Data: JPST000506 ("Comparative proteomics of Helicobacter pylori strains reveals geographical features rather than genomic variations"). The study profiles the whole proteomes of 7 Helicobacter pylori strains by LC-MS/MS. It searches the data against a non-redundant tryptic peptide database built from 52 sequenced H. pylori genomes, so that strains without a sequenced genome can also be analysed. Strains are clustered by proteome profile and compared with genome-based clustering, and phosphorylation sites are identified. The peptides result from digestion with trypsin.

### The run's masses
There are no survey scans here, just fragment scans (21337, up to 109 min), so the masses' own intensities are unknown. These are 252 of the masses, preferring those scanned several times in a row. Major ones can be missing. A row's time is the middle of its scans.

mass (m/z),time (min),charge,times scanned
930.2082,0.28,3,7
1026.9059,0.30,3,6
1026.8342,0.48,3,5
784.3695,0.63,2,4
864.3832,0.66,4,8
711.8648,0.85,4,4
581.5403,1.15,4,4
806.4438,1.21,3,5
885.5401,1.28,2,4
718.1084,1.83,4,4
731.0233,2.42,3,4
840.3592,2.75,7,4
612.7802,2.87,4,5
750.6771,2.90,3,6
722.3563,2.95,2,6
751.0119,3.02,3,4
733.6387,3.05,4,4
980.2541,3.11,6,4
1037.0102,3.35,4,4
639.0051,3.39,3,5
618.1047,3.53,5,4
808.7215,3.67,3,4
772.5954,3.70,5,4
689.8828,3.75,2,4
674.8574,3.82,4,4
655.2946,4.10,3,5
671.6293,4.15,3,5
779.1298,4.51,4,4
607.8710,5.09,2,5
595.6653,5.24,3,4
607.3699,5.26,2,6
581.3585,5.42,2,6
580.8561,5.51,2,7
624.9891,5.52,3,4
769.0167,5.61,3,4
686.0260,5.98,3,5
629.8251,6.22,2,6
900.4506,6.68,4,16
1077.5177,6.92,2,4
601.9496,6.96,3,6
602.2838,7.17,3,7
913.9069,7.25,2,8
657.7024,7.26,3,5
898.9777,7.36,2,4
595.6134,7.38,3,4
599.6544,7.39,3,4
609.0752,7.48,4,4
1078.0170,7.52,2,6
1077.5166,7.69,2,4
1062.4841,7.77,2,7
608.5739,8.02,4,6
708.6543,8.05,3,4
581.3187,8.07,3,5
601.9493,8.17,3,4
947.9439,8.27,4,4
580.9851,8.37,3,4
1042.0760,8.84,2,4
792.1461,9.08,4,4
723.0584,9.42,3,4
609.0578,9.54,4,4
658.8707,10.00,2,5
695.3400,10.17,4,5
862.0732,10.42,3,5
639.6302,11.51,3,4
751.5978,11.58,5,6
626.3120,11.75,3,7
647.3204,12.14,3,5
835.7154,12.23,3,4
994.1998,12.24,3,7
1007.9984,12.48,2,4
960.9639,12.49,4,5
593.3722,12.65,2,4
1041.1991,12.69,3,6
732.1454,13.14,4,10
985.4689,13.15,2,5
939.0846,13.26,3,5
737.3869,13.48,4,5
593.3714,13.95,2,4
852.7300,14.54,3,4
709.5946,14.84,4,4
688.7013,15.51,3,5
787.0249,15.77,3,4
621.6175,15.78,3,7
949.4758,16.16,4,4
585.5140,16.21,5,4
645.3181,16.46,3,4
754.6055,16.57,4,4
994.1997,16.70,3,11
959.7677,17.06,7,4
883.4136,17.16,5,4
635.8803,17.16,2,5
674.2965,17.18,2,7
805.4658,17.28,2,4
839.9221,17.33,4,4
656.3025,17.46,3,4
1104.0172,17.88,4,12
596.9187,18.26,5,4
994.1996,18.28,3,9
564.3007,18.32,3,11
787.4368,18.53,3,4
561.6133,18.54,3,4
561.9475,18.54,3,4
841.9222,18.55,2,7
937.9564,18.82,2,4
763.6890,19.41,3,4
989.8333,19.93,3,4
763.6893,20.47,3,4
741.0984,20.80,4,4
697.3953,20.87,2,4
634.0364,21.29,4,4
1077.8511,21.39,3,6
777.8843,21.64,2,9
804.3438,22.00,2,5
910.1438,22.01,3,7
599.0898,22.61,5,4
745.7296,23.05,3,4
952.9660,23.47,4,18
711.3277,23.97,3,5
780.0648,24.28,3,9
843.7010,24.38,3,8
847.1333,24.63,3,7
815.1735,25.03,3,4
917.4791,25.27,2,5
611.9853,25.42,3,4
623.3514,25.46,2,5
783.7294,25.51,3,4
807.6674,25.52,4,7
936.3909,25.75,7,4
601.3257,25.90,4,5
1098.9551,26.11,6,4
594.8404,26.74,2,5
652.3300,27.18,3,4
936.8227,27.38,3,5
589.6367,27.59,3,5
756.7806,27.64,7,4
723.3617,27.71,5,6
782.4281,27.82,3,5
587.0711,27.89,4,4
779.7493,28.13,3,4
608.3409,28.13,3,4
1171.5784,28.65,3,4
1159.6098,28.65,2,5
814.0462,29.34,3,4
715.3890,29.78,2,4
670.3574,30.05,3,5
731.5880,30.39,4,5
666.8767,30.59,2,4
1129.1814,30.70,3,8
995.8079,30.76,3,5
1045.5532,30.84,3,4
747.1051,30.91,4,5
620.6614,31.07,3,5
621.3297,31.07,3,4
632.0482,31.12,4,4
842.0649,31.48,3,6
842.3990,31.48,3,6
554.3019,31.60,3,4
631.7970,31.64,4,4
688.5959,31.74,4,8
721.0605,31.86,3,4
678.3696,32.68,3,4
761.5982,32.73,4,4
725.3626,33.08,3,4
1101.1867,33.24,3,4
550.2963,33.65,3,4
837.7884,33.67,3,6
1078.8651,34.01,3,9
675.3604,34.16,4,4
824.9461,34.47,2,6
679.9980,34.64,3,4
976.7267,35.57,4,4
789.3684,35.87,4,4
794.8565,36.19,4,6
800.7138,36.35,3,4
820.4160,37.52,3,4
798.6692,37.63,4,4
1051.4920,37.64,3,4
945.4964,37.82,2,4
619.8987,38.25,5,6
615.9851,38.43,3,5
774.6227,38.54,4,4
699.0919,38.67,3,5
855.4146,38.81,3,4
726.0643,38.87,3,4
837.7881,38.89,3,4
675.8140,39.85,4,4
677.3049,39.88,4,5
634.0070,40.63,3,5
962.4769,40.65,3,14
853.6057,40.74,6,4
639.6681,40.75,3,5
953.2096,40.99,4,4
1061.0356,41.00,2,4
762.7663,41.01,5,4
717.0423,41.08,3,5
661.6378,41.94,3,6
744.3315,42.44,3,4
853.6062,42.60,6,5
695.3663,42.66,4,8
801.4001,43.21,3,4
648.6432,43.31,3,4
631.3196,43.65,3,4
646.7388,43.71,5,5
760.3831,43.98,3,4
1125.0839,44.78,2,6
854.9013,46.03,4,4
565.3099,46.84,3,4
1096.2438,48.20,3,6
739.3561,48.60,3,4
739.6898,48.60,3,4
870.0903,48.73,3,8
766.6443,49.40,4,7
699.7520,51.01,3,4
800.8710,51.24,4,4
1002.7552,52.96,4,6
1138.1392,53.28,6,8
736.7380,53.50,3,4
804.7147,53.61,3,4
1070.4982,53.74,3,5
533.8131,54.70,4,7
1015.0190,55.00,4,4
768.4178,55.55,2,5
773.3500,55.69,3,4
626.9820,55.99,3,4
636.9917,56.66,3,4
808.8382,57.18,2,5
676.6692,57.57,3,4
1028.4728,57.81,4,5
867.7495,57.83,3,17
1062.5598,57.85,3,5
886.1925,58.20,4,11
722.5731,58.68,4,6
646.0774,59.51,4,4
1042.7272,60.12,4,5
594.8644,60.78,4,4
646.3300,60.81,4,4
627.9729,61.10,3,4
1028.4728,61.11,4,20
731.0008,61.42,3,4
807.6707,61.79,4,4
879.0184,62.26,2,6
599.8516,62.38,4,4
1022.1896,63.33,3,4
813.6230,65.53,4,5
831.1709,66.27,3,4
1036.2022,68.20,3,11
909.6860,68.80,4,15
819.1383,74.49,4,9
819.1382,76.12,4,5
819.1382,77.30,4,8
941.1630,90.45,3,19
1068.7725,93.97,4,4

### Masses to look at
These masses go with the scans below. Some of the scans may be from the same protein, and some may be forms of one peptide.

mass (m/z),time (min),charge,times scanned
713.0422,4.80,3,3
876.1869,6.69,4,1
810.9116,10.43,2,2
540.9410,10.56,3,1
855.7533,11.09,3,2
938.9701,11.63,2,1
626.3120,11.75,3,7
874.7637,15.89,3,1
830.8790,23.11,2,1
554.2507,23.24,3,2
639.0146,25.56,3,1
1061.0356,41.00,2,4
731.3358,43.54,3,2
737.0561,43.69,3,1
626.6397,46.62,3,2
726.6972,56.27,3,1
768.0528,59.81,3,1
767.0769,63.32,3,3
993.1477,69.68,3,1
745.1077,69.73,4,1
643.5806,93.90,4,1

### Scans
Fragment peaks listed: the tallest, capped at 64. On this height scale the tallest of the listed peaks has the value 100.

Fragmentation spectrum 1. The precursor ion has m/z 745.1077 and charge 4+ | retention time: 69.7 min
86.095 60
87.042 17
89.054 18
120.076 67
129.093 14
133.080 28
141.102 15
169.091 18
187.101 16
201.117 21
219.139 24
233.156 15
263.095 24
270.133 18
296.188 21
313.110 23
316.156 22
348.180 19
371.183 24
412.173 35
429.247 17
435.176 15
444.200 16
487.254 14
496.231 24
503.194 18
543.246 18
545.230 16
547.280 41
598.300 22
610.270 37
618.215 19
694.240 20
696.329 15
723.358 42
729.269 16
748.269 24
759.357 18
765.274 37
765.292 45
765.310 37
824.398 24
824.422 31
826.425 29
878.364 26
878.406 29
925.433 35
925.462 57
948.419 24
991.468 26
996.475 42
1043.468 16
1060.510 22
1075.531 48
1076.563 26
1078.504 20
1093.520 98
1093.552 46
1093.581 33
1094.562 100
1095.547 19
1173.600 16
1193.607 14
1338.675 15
Candidate: FDTDSQAIISLFVSSSSVPATTLNDYAK
Posterior probability: 0.90
Peak annotations:
imm L/I: 86.095
y4: 496.231
y10^2: 547.280
y6: 723.358
b7-NH3: 748.269
b7: 765.310
y7: 824.422
b8: 878.406
y8: 925.462
b9: 991.468
b10-H2O: 1060.510
y10-H2O: 1075.531
b10: 1078.504
y10: 1093.552
b11-H2O: 1173.600
b12: 1338.675

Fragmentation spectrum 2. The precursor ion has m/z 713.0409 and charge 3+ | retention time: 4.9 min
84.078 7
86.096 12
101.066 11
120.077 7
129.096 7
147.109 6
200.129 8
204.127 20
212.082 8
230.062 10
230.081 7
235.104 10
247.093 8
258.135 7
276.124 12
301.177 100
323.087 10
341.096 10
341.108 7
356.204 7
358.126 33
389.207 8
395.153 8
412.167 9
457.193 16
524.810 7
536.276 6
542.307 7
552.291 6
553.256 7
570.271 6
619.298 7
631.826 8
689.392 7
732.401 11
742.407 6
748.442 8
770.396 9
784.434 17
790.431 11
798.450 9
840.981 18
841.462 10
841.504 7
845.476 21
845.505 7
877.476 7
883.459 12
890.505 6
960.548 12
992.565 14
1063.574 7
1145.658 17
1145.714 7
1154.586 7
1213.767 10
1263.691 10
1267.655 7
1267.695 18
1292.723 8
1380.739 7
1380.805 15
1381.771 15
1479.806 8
Candidate: DNQVLFQFPHLGVDLIPGK
Posterior probability: 0.90
Peak annotations:
imm L/I: 86.096
b2: 230.081
b3-NH3: 341.108
y10^2: 524.810
b5-NH3: 553.256
y14^2: 784.434
y15^2: 840.981
y16^2: 890.505
y11: 1145.658
y12: 1292.723

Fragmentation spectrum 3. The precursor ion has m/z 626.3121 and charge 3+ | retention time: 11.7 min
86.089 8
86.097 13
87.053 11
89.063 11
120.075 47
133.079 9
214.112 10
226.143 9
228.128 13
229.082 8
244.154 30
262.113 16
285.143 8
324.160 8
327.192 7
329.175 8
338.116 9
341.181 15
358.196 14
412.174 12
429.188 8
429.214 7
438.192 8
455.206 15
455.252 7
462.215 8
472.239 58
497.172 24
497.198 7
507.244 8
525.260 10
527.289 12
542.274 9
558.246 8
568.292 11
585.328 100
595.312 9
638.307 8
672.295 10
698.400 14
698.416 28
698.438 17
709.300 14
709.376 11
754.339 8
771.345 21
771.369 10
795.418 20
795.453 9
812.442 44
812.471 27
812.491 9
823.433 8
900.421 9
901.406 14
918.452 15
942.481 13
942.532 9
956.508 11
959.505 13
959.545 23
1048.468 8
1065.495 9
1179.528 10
Candidate: VNNTLNDFFNLLNNPK
Posterior probability: 0.90
Peak annotations:
imm L/I: 86.097
y3-NH3: 341.181
b4: 429.214
b5-NH3: 525.260
y5: 585.328
y6: 698.416
b7-NH3: 754.339
b7: 771.369
y7: 812.471
y14-H2O^2: 823.433
b8-H2O: 900.421
b8-NH3: 901.406
y8: 959.545
b9-NH3: 1048.468
b9: 1065.495
b10: 1179.528

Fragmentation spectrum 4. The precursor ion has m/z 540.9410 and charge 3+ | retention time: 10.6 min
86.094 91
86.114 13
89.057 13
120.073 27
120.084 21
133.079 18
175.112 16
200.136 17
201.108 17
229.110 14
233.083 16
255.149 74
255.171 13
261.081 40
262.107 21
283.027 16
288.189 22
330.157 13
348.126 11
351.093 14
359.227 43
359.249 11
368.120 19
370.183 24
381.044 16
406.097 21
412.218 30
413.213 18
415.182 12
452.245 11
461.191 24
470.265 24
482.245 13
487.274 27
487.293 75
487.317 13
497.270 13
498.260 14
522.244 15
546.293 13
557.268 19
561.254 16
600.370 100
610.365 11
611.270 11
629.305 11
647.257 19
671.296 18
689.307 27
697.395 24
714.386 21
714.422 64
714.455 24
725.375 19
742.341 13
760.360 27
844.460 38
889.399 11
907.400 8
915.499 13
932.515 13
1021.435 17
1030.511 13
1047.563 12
Candidate: MESLLDAFNIQAIR
Posterior probability: 0.90
Peak annotations:
imm L/I: 86.094
b3: 348.126
y4-NH3: 470.265
y4: 487.293
y13^3: 497.270
y5: 600.370
b6-H2O: 671.296
b6: 689.307
y6-NH3: 697.395
y6: 714.422
b7-H2O: 742.341
b7: 760.360
y7-NH3: 844.460
b8-H2O: 889.399
b8: 907.400
y8-NH3: 915.499
y8: 932.515
y9-NH3: 1030.511
y9: 1047.563

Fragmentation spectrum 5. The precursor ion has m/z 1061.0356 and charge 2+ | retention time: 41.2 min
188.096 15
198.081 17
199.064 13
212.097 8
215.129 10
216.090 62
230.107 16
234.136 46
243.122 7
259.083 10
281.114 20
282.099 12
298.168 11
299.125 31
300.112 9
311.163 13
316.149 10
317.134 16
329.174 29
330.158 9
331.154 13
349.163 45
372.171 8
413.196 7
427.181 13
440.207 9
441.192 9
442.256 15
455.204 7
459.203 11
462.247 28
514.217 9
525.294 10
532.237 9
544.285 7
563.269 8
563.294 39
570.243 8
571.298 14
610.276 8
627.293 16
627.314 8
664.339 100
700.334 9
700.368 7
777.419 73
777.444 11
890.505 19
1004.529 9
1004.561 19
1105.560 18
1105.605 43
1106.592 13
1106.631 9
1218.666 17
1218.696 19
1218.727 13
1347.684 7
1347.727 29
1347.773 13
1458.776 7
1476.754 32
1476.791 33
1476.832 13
Candidate: NTTQSLEEITNIITTIDSK
Posterior probability: 0.99
Peak annotations:
int IDS: 316.149
int SLEE: 459.203
y4: 462.247
b5-H2O: 514.217
b5: 532.237
y5: 563.294
b6-H2O: 627.314
y6: 664.339
y7: 777.444
y8: 890.505
y9: 1004.561
y10: 1105.605
y11: 1218.696
y12: 1347.727
y13-H2O: 1458.776
y13: 1476.791

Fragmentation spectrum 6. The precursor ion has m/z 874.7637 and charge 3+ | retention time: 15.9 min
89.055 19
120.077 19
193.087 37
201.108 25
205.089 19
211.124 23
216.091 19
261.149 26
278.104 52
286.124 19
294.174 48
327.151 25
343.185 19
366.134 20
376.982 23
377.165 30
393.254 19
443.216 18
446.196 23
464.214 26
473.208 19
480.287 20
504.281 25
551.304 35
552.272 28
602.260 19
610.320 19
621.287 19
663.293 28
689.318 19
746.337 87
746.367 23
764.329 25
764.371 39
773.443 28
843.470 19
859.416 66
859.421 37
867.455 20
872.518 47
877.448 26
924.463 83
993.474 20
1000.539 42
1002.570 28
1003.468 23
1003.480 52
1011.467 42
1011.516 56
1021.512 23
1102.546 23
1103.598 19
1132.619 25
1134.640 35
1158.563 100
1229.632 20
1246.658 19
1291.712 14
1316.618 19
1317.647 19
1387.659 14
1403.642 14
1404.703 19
Candidate: (+57.02)-YGVSAQTIGSVVSSAFSGTSQASVFK
Posterior probability: 0.35
Peak annotations:
y3: 393.254
b4-H2O: 446.196
b4: 464.214
y4: 480.287
b7-H2O: 746.337
b7: 764.371
b8-H2O: 859.421
y8: 867.455
b8: 877.448
y9: 924.463
b10-H2O: 1003.480
y10: 1011.516
b10: 1021.512
b11-H2O: 1102.546
y11: 1158.563
y12: 1229.632

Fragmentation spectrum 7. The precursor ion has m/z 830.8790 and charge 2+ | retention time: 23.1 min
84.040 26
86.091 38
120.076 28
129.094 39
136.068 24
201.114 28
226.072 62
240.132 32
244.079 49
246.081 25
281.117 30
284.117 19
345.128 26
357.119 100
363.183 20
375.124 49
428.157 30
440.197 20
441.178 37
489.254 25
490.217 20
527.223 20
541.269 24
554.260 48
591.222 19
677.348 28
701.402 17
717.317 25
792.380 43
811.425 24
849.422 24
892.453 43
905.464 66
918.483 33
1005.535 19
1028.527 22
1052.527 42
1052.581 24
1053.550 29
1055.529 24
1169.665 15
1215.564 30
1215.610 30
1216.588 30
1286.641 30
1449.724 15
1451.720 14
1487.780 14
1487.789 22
Candidate: ENMAYFIDTMLGQK
Posterior probability: 0.90
Peak annotations:
b3-H2O: 357.119
b3: 375.124
b4-H2O: 428.157
b5-H2O: 591.222
y6: 677.348
y7: 792.380
y8: 905.464
y9: 1052.527
y10: 1215.610
y11: 1286.641

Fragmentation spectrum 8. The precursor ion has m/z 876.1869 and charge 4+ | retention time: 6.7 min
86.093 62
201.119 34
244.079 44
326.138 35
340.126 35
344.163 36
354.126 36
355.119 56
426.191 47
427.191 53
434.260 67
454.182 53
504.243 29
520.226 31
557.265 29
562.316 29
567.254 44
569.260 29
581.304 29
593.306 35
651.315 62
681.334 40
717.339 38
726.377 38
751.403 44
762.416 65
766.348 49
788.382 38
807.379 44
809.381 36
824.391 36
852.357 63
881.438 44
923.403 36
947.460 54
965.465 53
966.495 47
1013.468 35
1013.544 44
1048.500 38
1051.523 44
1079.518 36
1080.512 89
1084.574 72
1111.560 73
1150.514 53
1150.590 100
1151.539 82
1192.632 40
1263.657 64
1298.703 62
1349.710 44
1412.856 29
Candidate: GVEN(+0.98)IHNSINALQQDVQDNLTIANHSLQVSTK
Posterior probability: 0.45
Next best: GVENIHN(+0.98)SINALQQDVQDNLTIANHSLQVSTK, 0.30; GVENIHNSINALQQDVQDNLTIANHSLQVSTK with an M+1 precursor, 0.05
Peak annotations under the best match:
y4: 434.260
y5: 562.316
b11-NH3^2: 567.254
b6: 651.315
b15-NH3^2: 809.381
b9-H2O: 947.460
b9: 965.465
y9: 1013.544
b10: 1079.518
y10: 1084.574
y20-NH3^2: 1111.560
b12: 1263.657
y12: 1298.703

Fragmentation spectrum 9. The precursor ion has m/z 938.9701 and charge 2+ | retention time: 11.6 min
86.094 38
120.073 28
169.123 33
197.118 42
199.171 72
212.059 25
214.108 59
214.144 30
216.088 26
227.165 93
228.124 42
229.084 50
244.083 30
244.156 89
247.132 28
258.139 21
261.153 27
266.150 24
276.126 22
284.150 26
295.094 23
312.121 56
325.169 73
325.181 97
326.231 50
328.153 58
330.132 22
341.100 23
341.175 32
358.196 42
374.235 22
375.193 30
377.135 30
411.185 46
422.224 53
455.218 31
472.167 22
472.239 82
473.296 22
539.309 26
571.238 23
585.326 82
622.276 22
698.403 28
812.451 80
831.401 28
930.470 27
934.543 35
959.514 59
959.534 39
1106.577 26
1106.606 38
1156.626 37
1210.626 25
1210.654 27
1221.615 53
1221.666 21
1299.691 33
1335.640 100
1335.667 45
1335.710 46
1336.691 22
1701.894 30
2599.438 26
Same neutral mass as scan 3, in a different charge state and at about the same time. The peaks in common include scan 3's y5, y6 and y8.
Candidate: VNNTLNDFFNLLNNPK
Posterior probability: 0.90
Peak annotations:
imm L/I: 86.094
y3-NH3: 341.175
y4-NH3: 455.218
y5: 585.326
y6: 698.403
y7: 812.451
precursor-NH3^2: 930.470
y8: 959.534
y9: 1106.606
y10: 1221.615
y11: 1335.667

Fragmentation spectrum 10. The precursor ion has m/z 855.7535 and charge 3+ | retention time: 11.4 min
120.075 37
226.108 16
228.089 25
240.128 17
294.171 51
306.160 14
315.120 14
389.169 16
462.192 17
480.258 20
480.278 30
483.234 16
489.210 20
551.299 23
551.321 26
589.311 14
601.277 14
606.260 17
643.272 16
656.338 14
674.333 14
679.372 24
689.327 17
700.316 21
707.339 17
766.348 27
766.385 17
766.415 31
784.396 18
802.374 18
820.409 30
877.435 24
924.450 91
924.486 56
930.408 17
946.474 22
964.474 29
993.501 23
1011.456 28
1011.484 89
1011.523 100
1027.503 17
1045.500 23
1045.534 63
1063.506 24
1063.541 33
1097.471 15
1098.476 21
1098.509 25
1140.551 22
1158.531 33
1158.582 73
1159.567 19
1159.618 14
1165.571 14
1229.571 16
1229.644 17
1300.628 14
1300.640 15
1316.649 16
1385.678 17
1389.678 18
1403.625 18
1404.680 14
Candidate: YGVSAQTIGSVVSSAFSGTSQASVFK
Posterior probability: 0.99
Peak annotations:
y4: 480.278
y5: 551.321
y6: 679.372
b7-H2O: 689.327
b7: 707.339
y7: 766.415
b8: 820.409
b9: 877.435
y9: 924.486
b10-H2O: 946.474
b10: 964.474
y10-H2O: 993.501
y10: 1011.523
b11-H2O: 1045.534
b11: 1063.541
y11-H2O: 1140.551
y11: 1158.582
y13: 1316.649
y14-H2O: 1385.678
b15-H2O: 1389.678

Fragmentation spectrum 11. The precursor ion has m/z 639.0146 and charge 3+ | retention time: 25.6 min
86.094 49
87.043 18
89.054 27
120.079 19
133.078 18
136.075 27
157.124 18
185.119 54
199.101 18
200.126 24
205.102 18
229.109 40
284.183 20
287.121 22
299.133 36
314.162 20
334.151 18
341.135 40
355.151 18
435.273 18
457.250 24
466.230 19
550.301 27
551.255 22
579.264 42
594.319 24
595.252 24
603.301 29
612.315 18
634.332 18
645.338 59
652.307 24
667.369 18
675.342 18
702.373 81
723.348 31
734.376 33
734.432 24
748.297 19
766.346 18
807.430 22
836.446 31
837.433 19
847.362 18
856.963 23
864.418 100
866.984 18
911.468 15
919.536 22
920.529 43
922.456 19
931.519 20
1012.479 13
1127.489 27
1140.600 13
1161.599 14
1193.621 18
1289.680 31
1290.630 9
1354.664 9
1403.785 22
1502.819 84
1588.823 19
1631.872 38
Candidate: ALVEVAGDLQK(+57.02)AIDFLR
Posterior probability: 0.35
Peak annotations:
imm L/I: 86.094
imm F: 120.079
y3: 435.273
y4: 550.301
y12^2: 702.373
y6: 734.432
y14-H2O^2: 807.430
y15-H2O^2: 856.963
y7: 919.536
y12: 1403.785
y13: 1502.819
y14: 1631.872

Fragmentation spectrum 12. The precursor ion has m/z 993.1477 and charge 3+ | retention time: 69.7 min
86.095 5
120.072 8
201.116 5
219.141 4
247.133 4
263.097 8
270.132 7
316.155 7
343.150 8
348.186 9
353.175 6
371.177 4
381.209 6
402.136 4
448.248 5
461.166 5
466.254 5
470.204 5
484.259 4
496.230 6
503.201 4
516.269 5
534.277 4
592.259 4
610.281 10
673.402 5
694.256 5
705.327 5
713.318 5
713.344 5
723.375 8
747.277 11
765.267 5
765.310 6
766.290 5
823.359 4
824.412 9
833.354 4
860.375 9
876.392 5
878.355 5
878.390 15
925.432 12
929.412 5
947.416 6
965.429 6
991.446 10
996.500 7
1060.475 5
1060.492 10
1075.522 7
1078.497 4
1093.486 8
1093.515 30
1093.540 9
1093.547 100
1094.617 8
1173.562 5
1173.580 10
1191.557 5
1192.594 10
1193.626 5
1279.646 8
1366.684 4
Same neutral mass as scan 1, at another charge and at about the same time. Shared peaks include that scan's b7, b8, b10, y6, y7 and y10.
Candidate: FDTDSQAIISLFVSSSSVPATTLNDYAK
Posterior probability: 0.90
Peak annotations:
imm L/I: 86.095
y6-H2O^2: 353.175
y3: 381.209
b4-H2O: 461.166
y5: 610.281
b6: 694.256
y6: 723.375
b7: 765.310
y7: 824.412
b8-H2O: 860.375
b8: 878.390
y9: 996.500
b10-H2O: 1060.492
y10-H2O: 1075.522
b10: 1078.497
y10: 1093.547
b11-H2O: 1173.580
y12: 1279.646
y13: 1366.684

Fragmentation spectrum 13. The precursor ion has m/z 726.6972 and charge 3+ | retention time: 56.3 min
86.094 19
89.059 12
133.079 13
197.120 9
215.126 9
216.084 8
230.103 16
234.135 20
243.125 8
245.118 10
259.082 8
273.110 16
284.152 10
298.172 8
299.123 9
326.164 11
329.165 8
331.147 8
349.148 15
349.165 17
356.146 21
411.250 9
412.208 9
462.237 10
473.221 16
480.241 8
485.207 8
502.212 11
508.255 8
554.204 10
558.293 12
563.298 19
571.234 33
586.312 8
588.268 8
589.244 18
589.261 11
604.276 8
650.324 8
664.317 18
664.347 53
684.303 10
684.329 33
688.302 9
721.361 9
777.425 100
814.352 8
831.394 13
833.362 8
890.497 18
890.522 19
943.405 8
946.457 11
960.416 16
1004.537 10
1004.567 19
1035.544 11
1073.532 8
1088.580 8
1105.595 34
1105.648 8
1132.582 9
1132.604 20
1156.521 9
Compared with scan 5, the neutral mass is about 57.01 Da heavier. Recurring here: scan 5's y5, y6, y7, y8, y9 and y10. Moved by the same mass: scan 5's b5 to 589.261.
Candidate: (+57.02)-NTTQSLEEITNIITTIDSK
Posterior probability: 0.60
Peak annotations:
imm L/I: 86.094
y3: 349.165
int EEIT: 473.221
b4-NH3: 485.207
y5: 563.298
b5-H2O: 571.234
b5: 589.261
y6: 664.347
b6-H2O: 684.329
y7: 777.425
b7-NH3: 814.352
b7: 831.394
y8: 890.522
b8-NH3: 943.405
b8: 960.416
y9: 1004.567
b9: 1073.532
y10-NH3: 1088.580
y10: 1105.595
b10-H2O: 1156.521

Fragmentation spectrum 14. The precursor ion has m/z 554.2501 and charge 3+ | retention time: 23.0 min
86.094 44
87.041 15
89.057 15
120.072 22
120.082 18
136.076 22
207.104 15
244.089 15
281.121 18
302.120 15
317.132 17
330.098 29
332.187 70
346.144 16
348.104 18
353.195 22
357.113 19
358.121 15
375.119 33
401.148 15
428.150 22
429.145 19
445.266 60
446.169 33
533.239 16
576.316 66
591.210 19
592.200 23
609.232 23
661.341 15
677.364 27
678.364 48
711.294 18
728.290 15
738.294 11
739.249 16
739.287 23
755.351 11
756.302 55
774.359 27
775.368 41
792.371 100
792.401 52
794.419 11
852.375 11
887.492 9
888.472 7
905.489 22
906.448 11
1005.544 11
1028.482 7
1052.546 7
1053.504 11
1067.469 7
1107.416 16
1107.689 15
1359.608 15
Candidate: ENMAYFIDTMLGQK
Posterior probability: 0.98
Peak annotations:
imm L/I: 86.094
imm F: 120.082
imm Y: 136.076
b2: 244.089
y3: 332.187
b4-NH3: 429.145
b4: 446.169
y5: 576.316
b5-NH3: 592.200
b5: 609.232
y6: 677.364
b6-H2O: 738.294
b6: 756.302
y7-NH3: 775.368
y7: 792.401
y9: 1052.546

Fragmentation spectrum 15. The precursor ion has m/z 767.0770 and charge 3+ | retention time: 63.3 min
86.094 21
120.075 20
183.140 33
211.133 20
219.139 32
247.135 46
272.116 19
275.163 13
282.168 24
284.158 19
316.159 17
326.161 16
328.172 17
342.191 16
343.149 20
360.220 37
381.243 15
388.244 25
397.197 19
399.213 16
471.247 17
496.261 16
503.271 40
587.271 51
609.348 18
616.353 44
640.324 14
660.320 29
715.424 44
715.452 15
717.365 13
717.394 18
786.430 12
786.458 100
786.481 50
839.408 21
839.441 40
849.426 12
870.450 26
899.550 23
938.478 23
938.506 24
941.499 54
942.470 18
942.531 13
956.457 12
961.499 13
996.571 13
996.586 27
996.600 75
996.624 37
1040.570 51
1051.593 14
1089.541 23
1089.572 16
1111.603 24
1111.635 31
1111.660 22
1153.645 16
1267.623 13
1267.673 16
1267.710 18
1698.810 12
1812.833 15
Candidate: FVLLDEPFAGVDPIAVIDIQK
Posterior probability: 0.90
Peak annotations:
imm L/I: 86.094
y6: 715.424
b6: 717.394
y7: 786.481
y8: 899.550
b8: 961.499
y9: 996.600
b10: 1089.572
y10: 1111.635
y12: 1267.710

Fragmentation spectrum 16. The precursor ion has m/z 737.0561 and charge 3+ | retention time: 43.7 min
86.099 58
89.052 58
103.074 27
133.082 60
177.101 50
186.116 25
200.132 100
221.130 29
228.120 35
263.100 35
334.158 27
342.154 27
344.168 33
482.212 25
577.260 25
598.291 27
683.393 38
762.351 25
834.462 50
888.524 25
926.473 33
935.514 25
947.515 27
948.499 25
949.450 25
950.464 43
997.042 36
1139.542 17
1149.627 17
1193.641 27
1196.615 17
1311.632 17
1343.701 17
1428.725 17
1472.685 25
Candidate: unknown

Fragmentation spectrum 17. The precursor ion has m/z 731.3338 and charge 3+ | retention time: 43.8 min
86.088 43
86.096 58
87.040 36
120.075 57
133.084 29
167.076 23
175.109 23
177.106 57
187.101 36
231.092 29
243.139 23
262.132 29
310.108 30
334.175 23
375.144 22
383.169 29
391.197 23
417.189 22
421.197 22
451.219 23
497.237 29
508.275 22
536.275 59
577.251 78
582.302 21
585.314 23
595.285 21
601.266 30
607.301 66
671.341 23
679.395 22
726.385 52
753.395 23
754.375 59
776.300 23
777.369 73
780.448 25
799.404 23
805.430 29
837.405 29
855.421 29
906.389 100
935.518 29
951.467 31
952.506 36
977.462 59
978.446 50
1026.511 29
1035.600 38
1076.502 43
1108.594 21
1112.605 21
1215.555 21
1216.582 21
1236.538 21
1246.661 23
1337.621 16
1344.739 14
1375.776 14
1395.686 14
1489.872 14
Candidate: H(+57.02)DLIAFTTC(+57.02)VAESLGEESR
Posterior probability: 0.40
Next best: (+57.02)-HDLIAFTTC(+57.02)VAESLGEESR, 0.20; HD(+57.02)LIAFTTC(+57.02)VAESLGEESR, 0.10
The doubt is over which residue is modified.
Peak annotations under the best match:
imm L/I: 86.096
b2: 310.108
y3: 391.197
b4: 536.275
y5: 577.251
b5: 607.301
a6: 726.385
b6: 754.375
y7: 777.369
b7-H2O: 837.405
b7: 855.421
y8: 906.389
y9: 977.462
y10: 1076.502
b10: 1215.555
y11: 1236.538
y12: 1337.621

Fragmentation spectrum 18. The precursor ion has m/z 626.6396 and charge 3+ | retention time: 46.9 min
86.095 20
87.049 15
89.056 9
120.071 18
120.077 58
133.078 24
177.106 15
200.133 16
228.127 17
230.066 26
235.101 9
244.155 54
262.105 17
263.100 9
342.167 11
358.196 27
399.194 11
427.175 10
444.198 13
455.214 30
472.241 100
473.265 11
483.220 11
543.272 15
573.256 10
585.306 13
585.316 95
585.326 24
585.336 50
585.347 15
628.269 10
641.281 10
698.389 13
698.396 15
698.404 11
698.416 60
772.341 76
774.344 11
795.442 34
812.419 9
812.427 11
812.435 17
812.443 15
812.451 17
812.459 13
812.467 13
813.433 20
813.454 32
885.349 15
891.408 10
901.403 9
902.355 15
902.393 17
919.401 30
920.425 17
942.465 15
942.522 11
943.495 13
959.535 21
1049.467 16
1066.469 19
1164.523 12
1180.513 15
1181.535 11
Candidate: VN(+0.98)NTLNDFFNLLNNPK
Posterior probability: 0.45
Next best: VNN(+0.98)TLNDFFNLLNNPK, 0.20
The doubt is over which residue is modified.
Peak annotations under the best match:
imm L/I: 86.095
y4-NH3: 455.214
y4: 472.241
b5: 543.272
y5: 585.336
y6: 698.416
b7: 772.341
y7-NH3: 795.442
y7: 812.459
b8-H2O: 901.403
b8-NH3: 902.393
b8: 919.401
y8-NH3: 942.522
y8: 959.535
b9-NH3: 1049.467
b9: 1066.469
b10: 1180.513

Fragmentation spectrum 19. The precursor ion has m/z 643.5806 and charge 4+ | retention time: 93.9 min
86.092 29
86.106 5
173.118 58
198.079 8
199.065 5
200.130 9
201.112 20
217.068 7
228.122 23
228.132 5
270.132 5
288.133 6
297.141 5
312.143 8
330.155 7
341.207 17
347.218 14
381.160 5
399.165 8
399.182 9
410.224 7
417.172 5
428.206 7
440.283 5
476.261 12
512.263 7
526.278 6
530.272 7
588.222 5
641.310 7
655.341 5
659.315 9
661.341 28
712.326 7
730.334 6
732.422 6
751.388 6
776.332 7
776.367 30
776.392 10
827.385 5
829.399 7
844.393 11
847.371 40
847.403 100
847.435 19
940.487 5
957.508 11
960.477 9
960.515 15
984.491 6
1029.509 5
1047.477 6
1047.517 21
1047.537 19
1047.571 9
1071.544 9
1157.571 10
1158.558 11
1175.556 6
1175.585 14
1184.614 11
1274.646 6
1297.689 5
Candidate: SLSEIEANINILVQSIADNAESIK
Posterior probability: 0.99
Peak annotations:
int NI: 228.132
b4-H2O: 399.182
int IEAN: 428.206
int NILV: 440.283
y4: 476.261
b5-H2O: 512.263
b5: 530.272
b6-H2O: 641.310
b6: 659.315
y6: 661.341
y7: 776.367
b8-NH3: 827.385
y8-H2O: 829.399
b8: 844.393
y8: 847.403
y9: 960.515
y10-H2O: 1029.509
y10: 1047.537
b10: 1071.544
y11-H2O: 1157.571
y11-NH3: 1158.558
y11: 1175.585
b11: 1184.614
y12: 1274.646
b12: 1297.689

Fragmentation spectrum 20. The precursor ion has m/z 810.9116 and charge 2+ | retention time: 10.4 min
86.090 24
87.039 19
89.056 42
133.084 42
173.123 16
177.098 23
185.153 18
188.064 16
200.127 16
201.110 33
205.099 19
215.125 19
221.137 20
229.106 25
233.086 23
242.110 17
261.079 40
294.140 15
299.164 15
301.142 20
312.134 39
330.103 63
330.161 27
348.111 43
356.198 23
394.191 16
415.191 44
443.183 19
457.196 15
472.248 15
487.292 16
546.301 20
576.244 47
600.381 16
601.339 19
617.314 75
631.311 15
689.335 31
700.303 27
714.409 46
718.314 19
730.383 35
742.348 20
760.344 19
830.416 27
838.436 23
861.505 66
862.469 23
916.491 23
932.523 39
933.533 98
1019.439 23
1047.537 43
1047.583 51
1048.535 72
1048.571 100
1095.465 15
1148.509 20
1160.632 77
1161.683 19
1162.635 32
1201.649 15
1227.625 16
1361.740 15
Same neutral mass as scan 4, in a different charge state and at about the same time. Recurring here: that scan's b7, y4, y5, y6 and y8.
Candidate: MESLLDAFNIQAIR
Posterior probability: 0.90
Peak annotations:
b3-H2O: 330.103
y4: 487.292
y5: 600.381
y6: 714.409
b7-H2O: 742.348
b7: 760.344
y7: 861.505
y8: 932.523
y9: 1047.537
y10: 1160.632

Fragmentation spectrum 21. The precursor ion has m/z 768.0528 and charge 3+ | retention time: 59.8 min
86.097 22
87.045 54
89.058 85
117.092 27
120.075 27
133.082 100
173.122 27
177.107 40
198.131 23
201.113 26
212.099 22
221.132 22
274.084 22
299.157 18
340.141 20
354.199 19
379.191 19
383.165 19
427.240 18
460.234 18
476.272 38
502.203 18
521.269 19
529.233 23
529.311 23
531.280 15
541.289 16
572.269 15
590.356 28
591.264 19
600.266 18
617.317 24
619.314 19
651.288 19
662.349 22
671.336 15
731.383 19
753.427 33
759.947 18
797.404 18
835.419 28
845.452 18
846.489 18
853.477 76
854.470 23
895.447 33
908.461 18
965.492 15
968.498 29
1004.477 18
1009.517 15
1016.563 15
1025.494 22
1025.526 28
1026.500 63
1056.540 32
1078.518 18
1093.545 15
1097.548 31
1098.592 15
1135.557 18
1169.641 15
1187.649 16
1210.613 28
Candidate: not identified

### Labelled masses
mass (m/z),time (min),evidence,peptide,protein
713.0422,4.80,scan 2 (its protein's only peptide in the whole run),DNQVLFQFPHLGVDLIPGK,M23 family metallopeptidase (A0AAE7DU62) (rests on one peptide)
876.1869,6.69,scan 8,GVEN(+0.98)IHNSINALQQDVQDNLTIANHSLQVSTK (only a guess),"tlpC, if the peptide is right"
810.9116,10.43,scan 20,MESLLDAFNIQAIR,ABC transporter (A0A1A9HF88)
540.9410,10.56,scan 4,MESLLDAFNIQAIR,ABC transporter (A0A1A9HF88)
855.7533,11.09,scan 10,YGVSAQTIGSVVSSAFSGTSQASVFK,Acriflavin resistance protein (A0AAE5U7J2)
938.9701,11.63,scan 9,VNNTLNDFFNLLNNPK,tlpC
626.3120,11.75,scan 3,VNNTLNDFFNLLNNPK,tlpC
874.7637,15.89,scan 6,(+57.02)-YGVSAQTIGSVVSSAFSGTSQASVFK (only a guess),"Acriflavin resistance protein (A0AAE5U7J2), if the peptide is right"
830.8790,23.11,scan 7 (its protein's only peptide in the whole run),ENMAYFIDTMLGQK,SH3 domain-containing protein (A0AAE7TRY4) (rests on one peptide)
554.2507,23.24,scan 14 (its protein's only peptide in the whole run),ENMAYFIDTMLGQK,SH3 domain-containing protein (A0AAE7TRY4) (rests on one peptide)
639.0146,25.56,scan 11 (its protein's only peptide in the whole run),ALVEVAGDLQK(+57.02)AIDFLR (only a guess),"tsf, if the peptide is right (rests on one peptide)"
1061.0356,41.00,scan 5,NTTQSLEEITNIITTIDSK,tlpC
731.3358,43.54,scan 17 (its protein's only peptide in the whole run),H(+57.02)DLIAFTTC(+57.02)VAESLGEESR (only a guess),"purB, if the peptide is right (rests on one peptide)"
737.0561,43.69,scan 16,unassigned,-
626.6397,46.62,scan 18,VN(+0.98)NTLNDFFNLLNNPK (only a guess),"tlpC, if the peptide is right"
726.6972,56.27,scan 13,(+57.02)-NTTQSLEEITNIITTIDSK (uncertain),"tlpC, if the peptide is right"
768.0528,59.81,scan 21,unassigned,-
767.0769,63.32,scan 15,FVLLDEPFAGVDPIAVIDIQK,ABC transporter (A0A1A9HF88)
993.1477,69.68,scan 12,FDTDSQAIISLFVSSSSVPATTLNDYAK,Acriflavin resistance protein (A0AAE5U7J2)
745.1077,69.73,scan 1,FDTDSQAIISLFVSSSSVPATTLNDYAK,Acriflavin resistance protein (A0AAE5U7J2)
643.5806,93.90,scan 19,SLSEIEANINILVQSIADNAESIK,tlpC

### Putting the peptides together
- Scans 1, 10 and 12: 2 peptides of Acriflavin resistance protein (BB406_04130, A0AAE5U7J2). These scans cover residues 128-155 and 717-742 of its 1026 residues. Scan 6 may belong here too.
- Scans 3, 5, 9 and 19: 3 peptides of Methyl-accepting chemotaxis protein TlpC (tlpC, A0AAE7PHC7). These scans cover residues 332-347, 516-534 and 597-620 of its 673 residues. Scans 8, 13 and 18 may belong here too.
- Scans 4, 15 and 20: 2 peptides of ABC transporter (AA977_03325, A0A1A9HF88). These scans cover residues 117-130 and 157-177 of its 240 residues.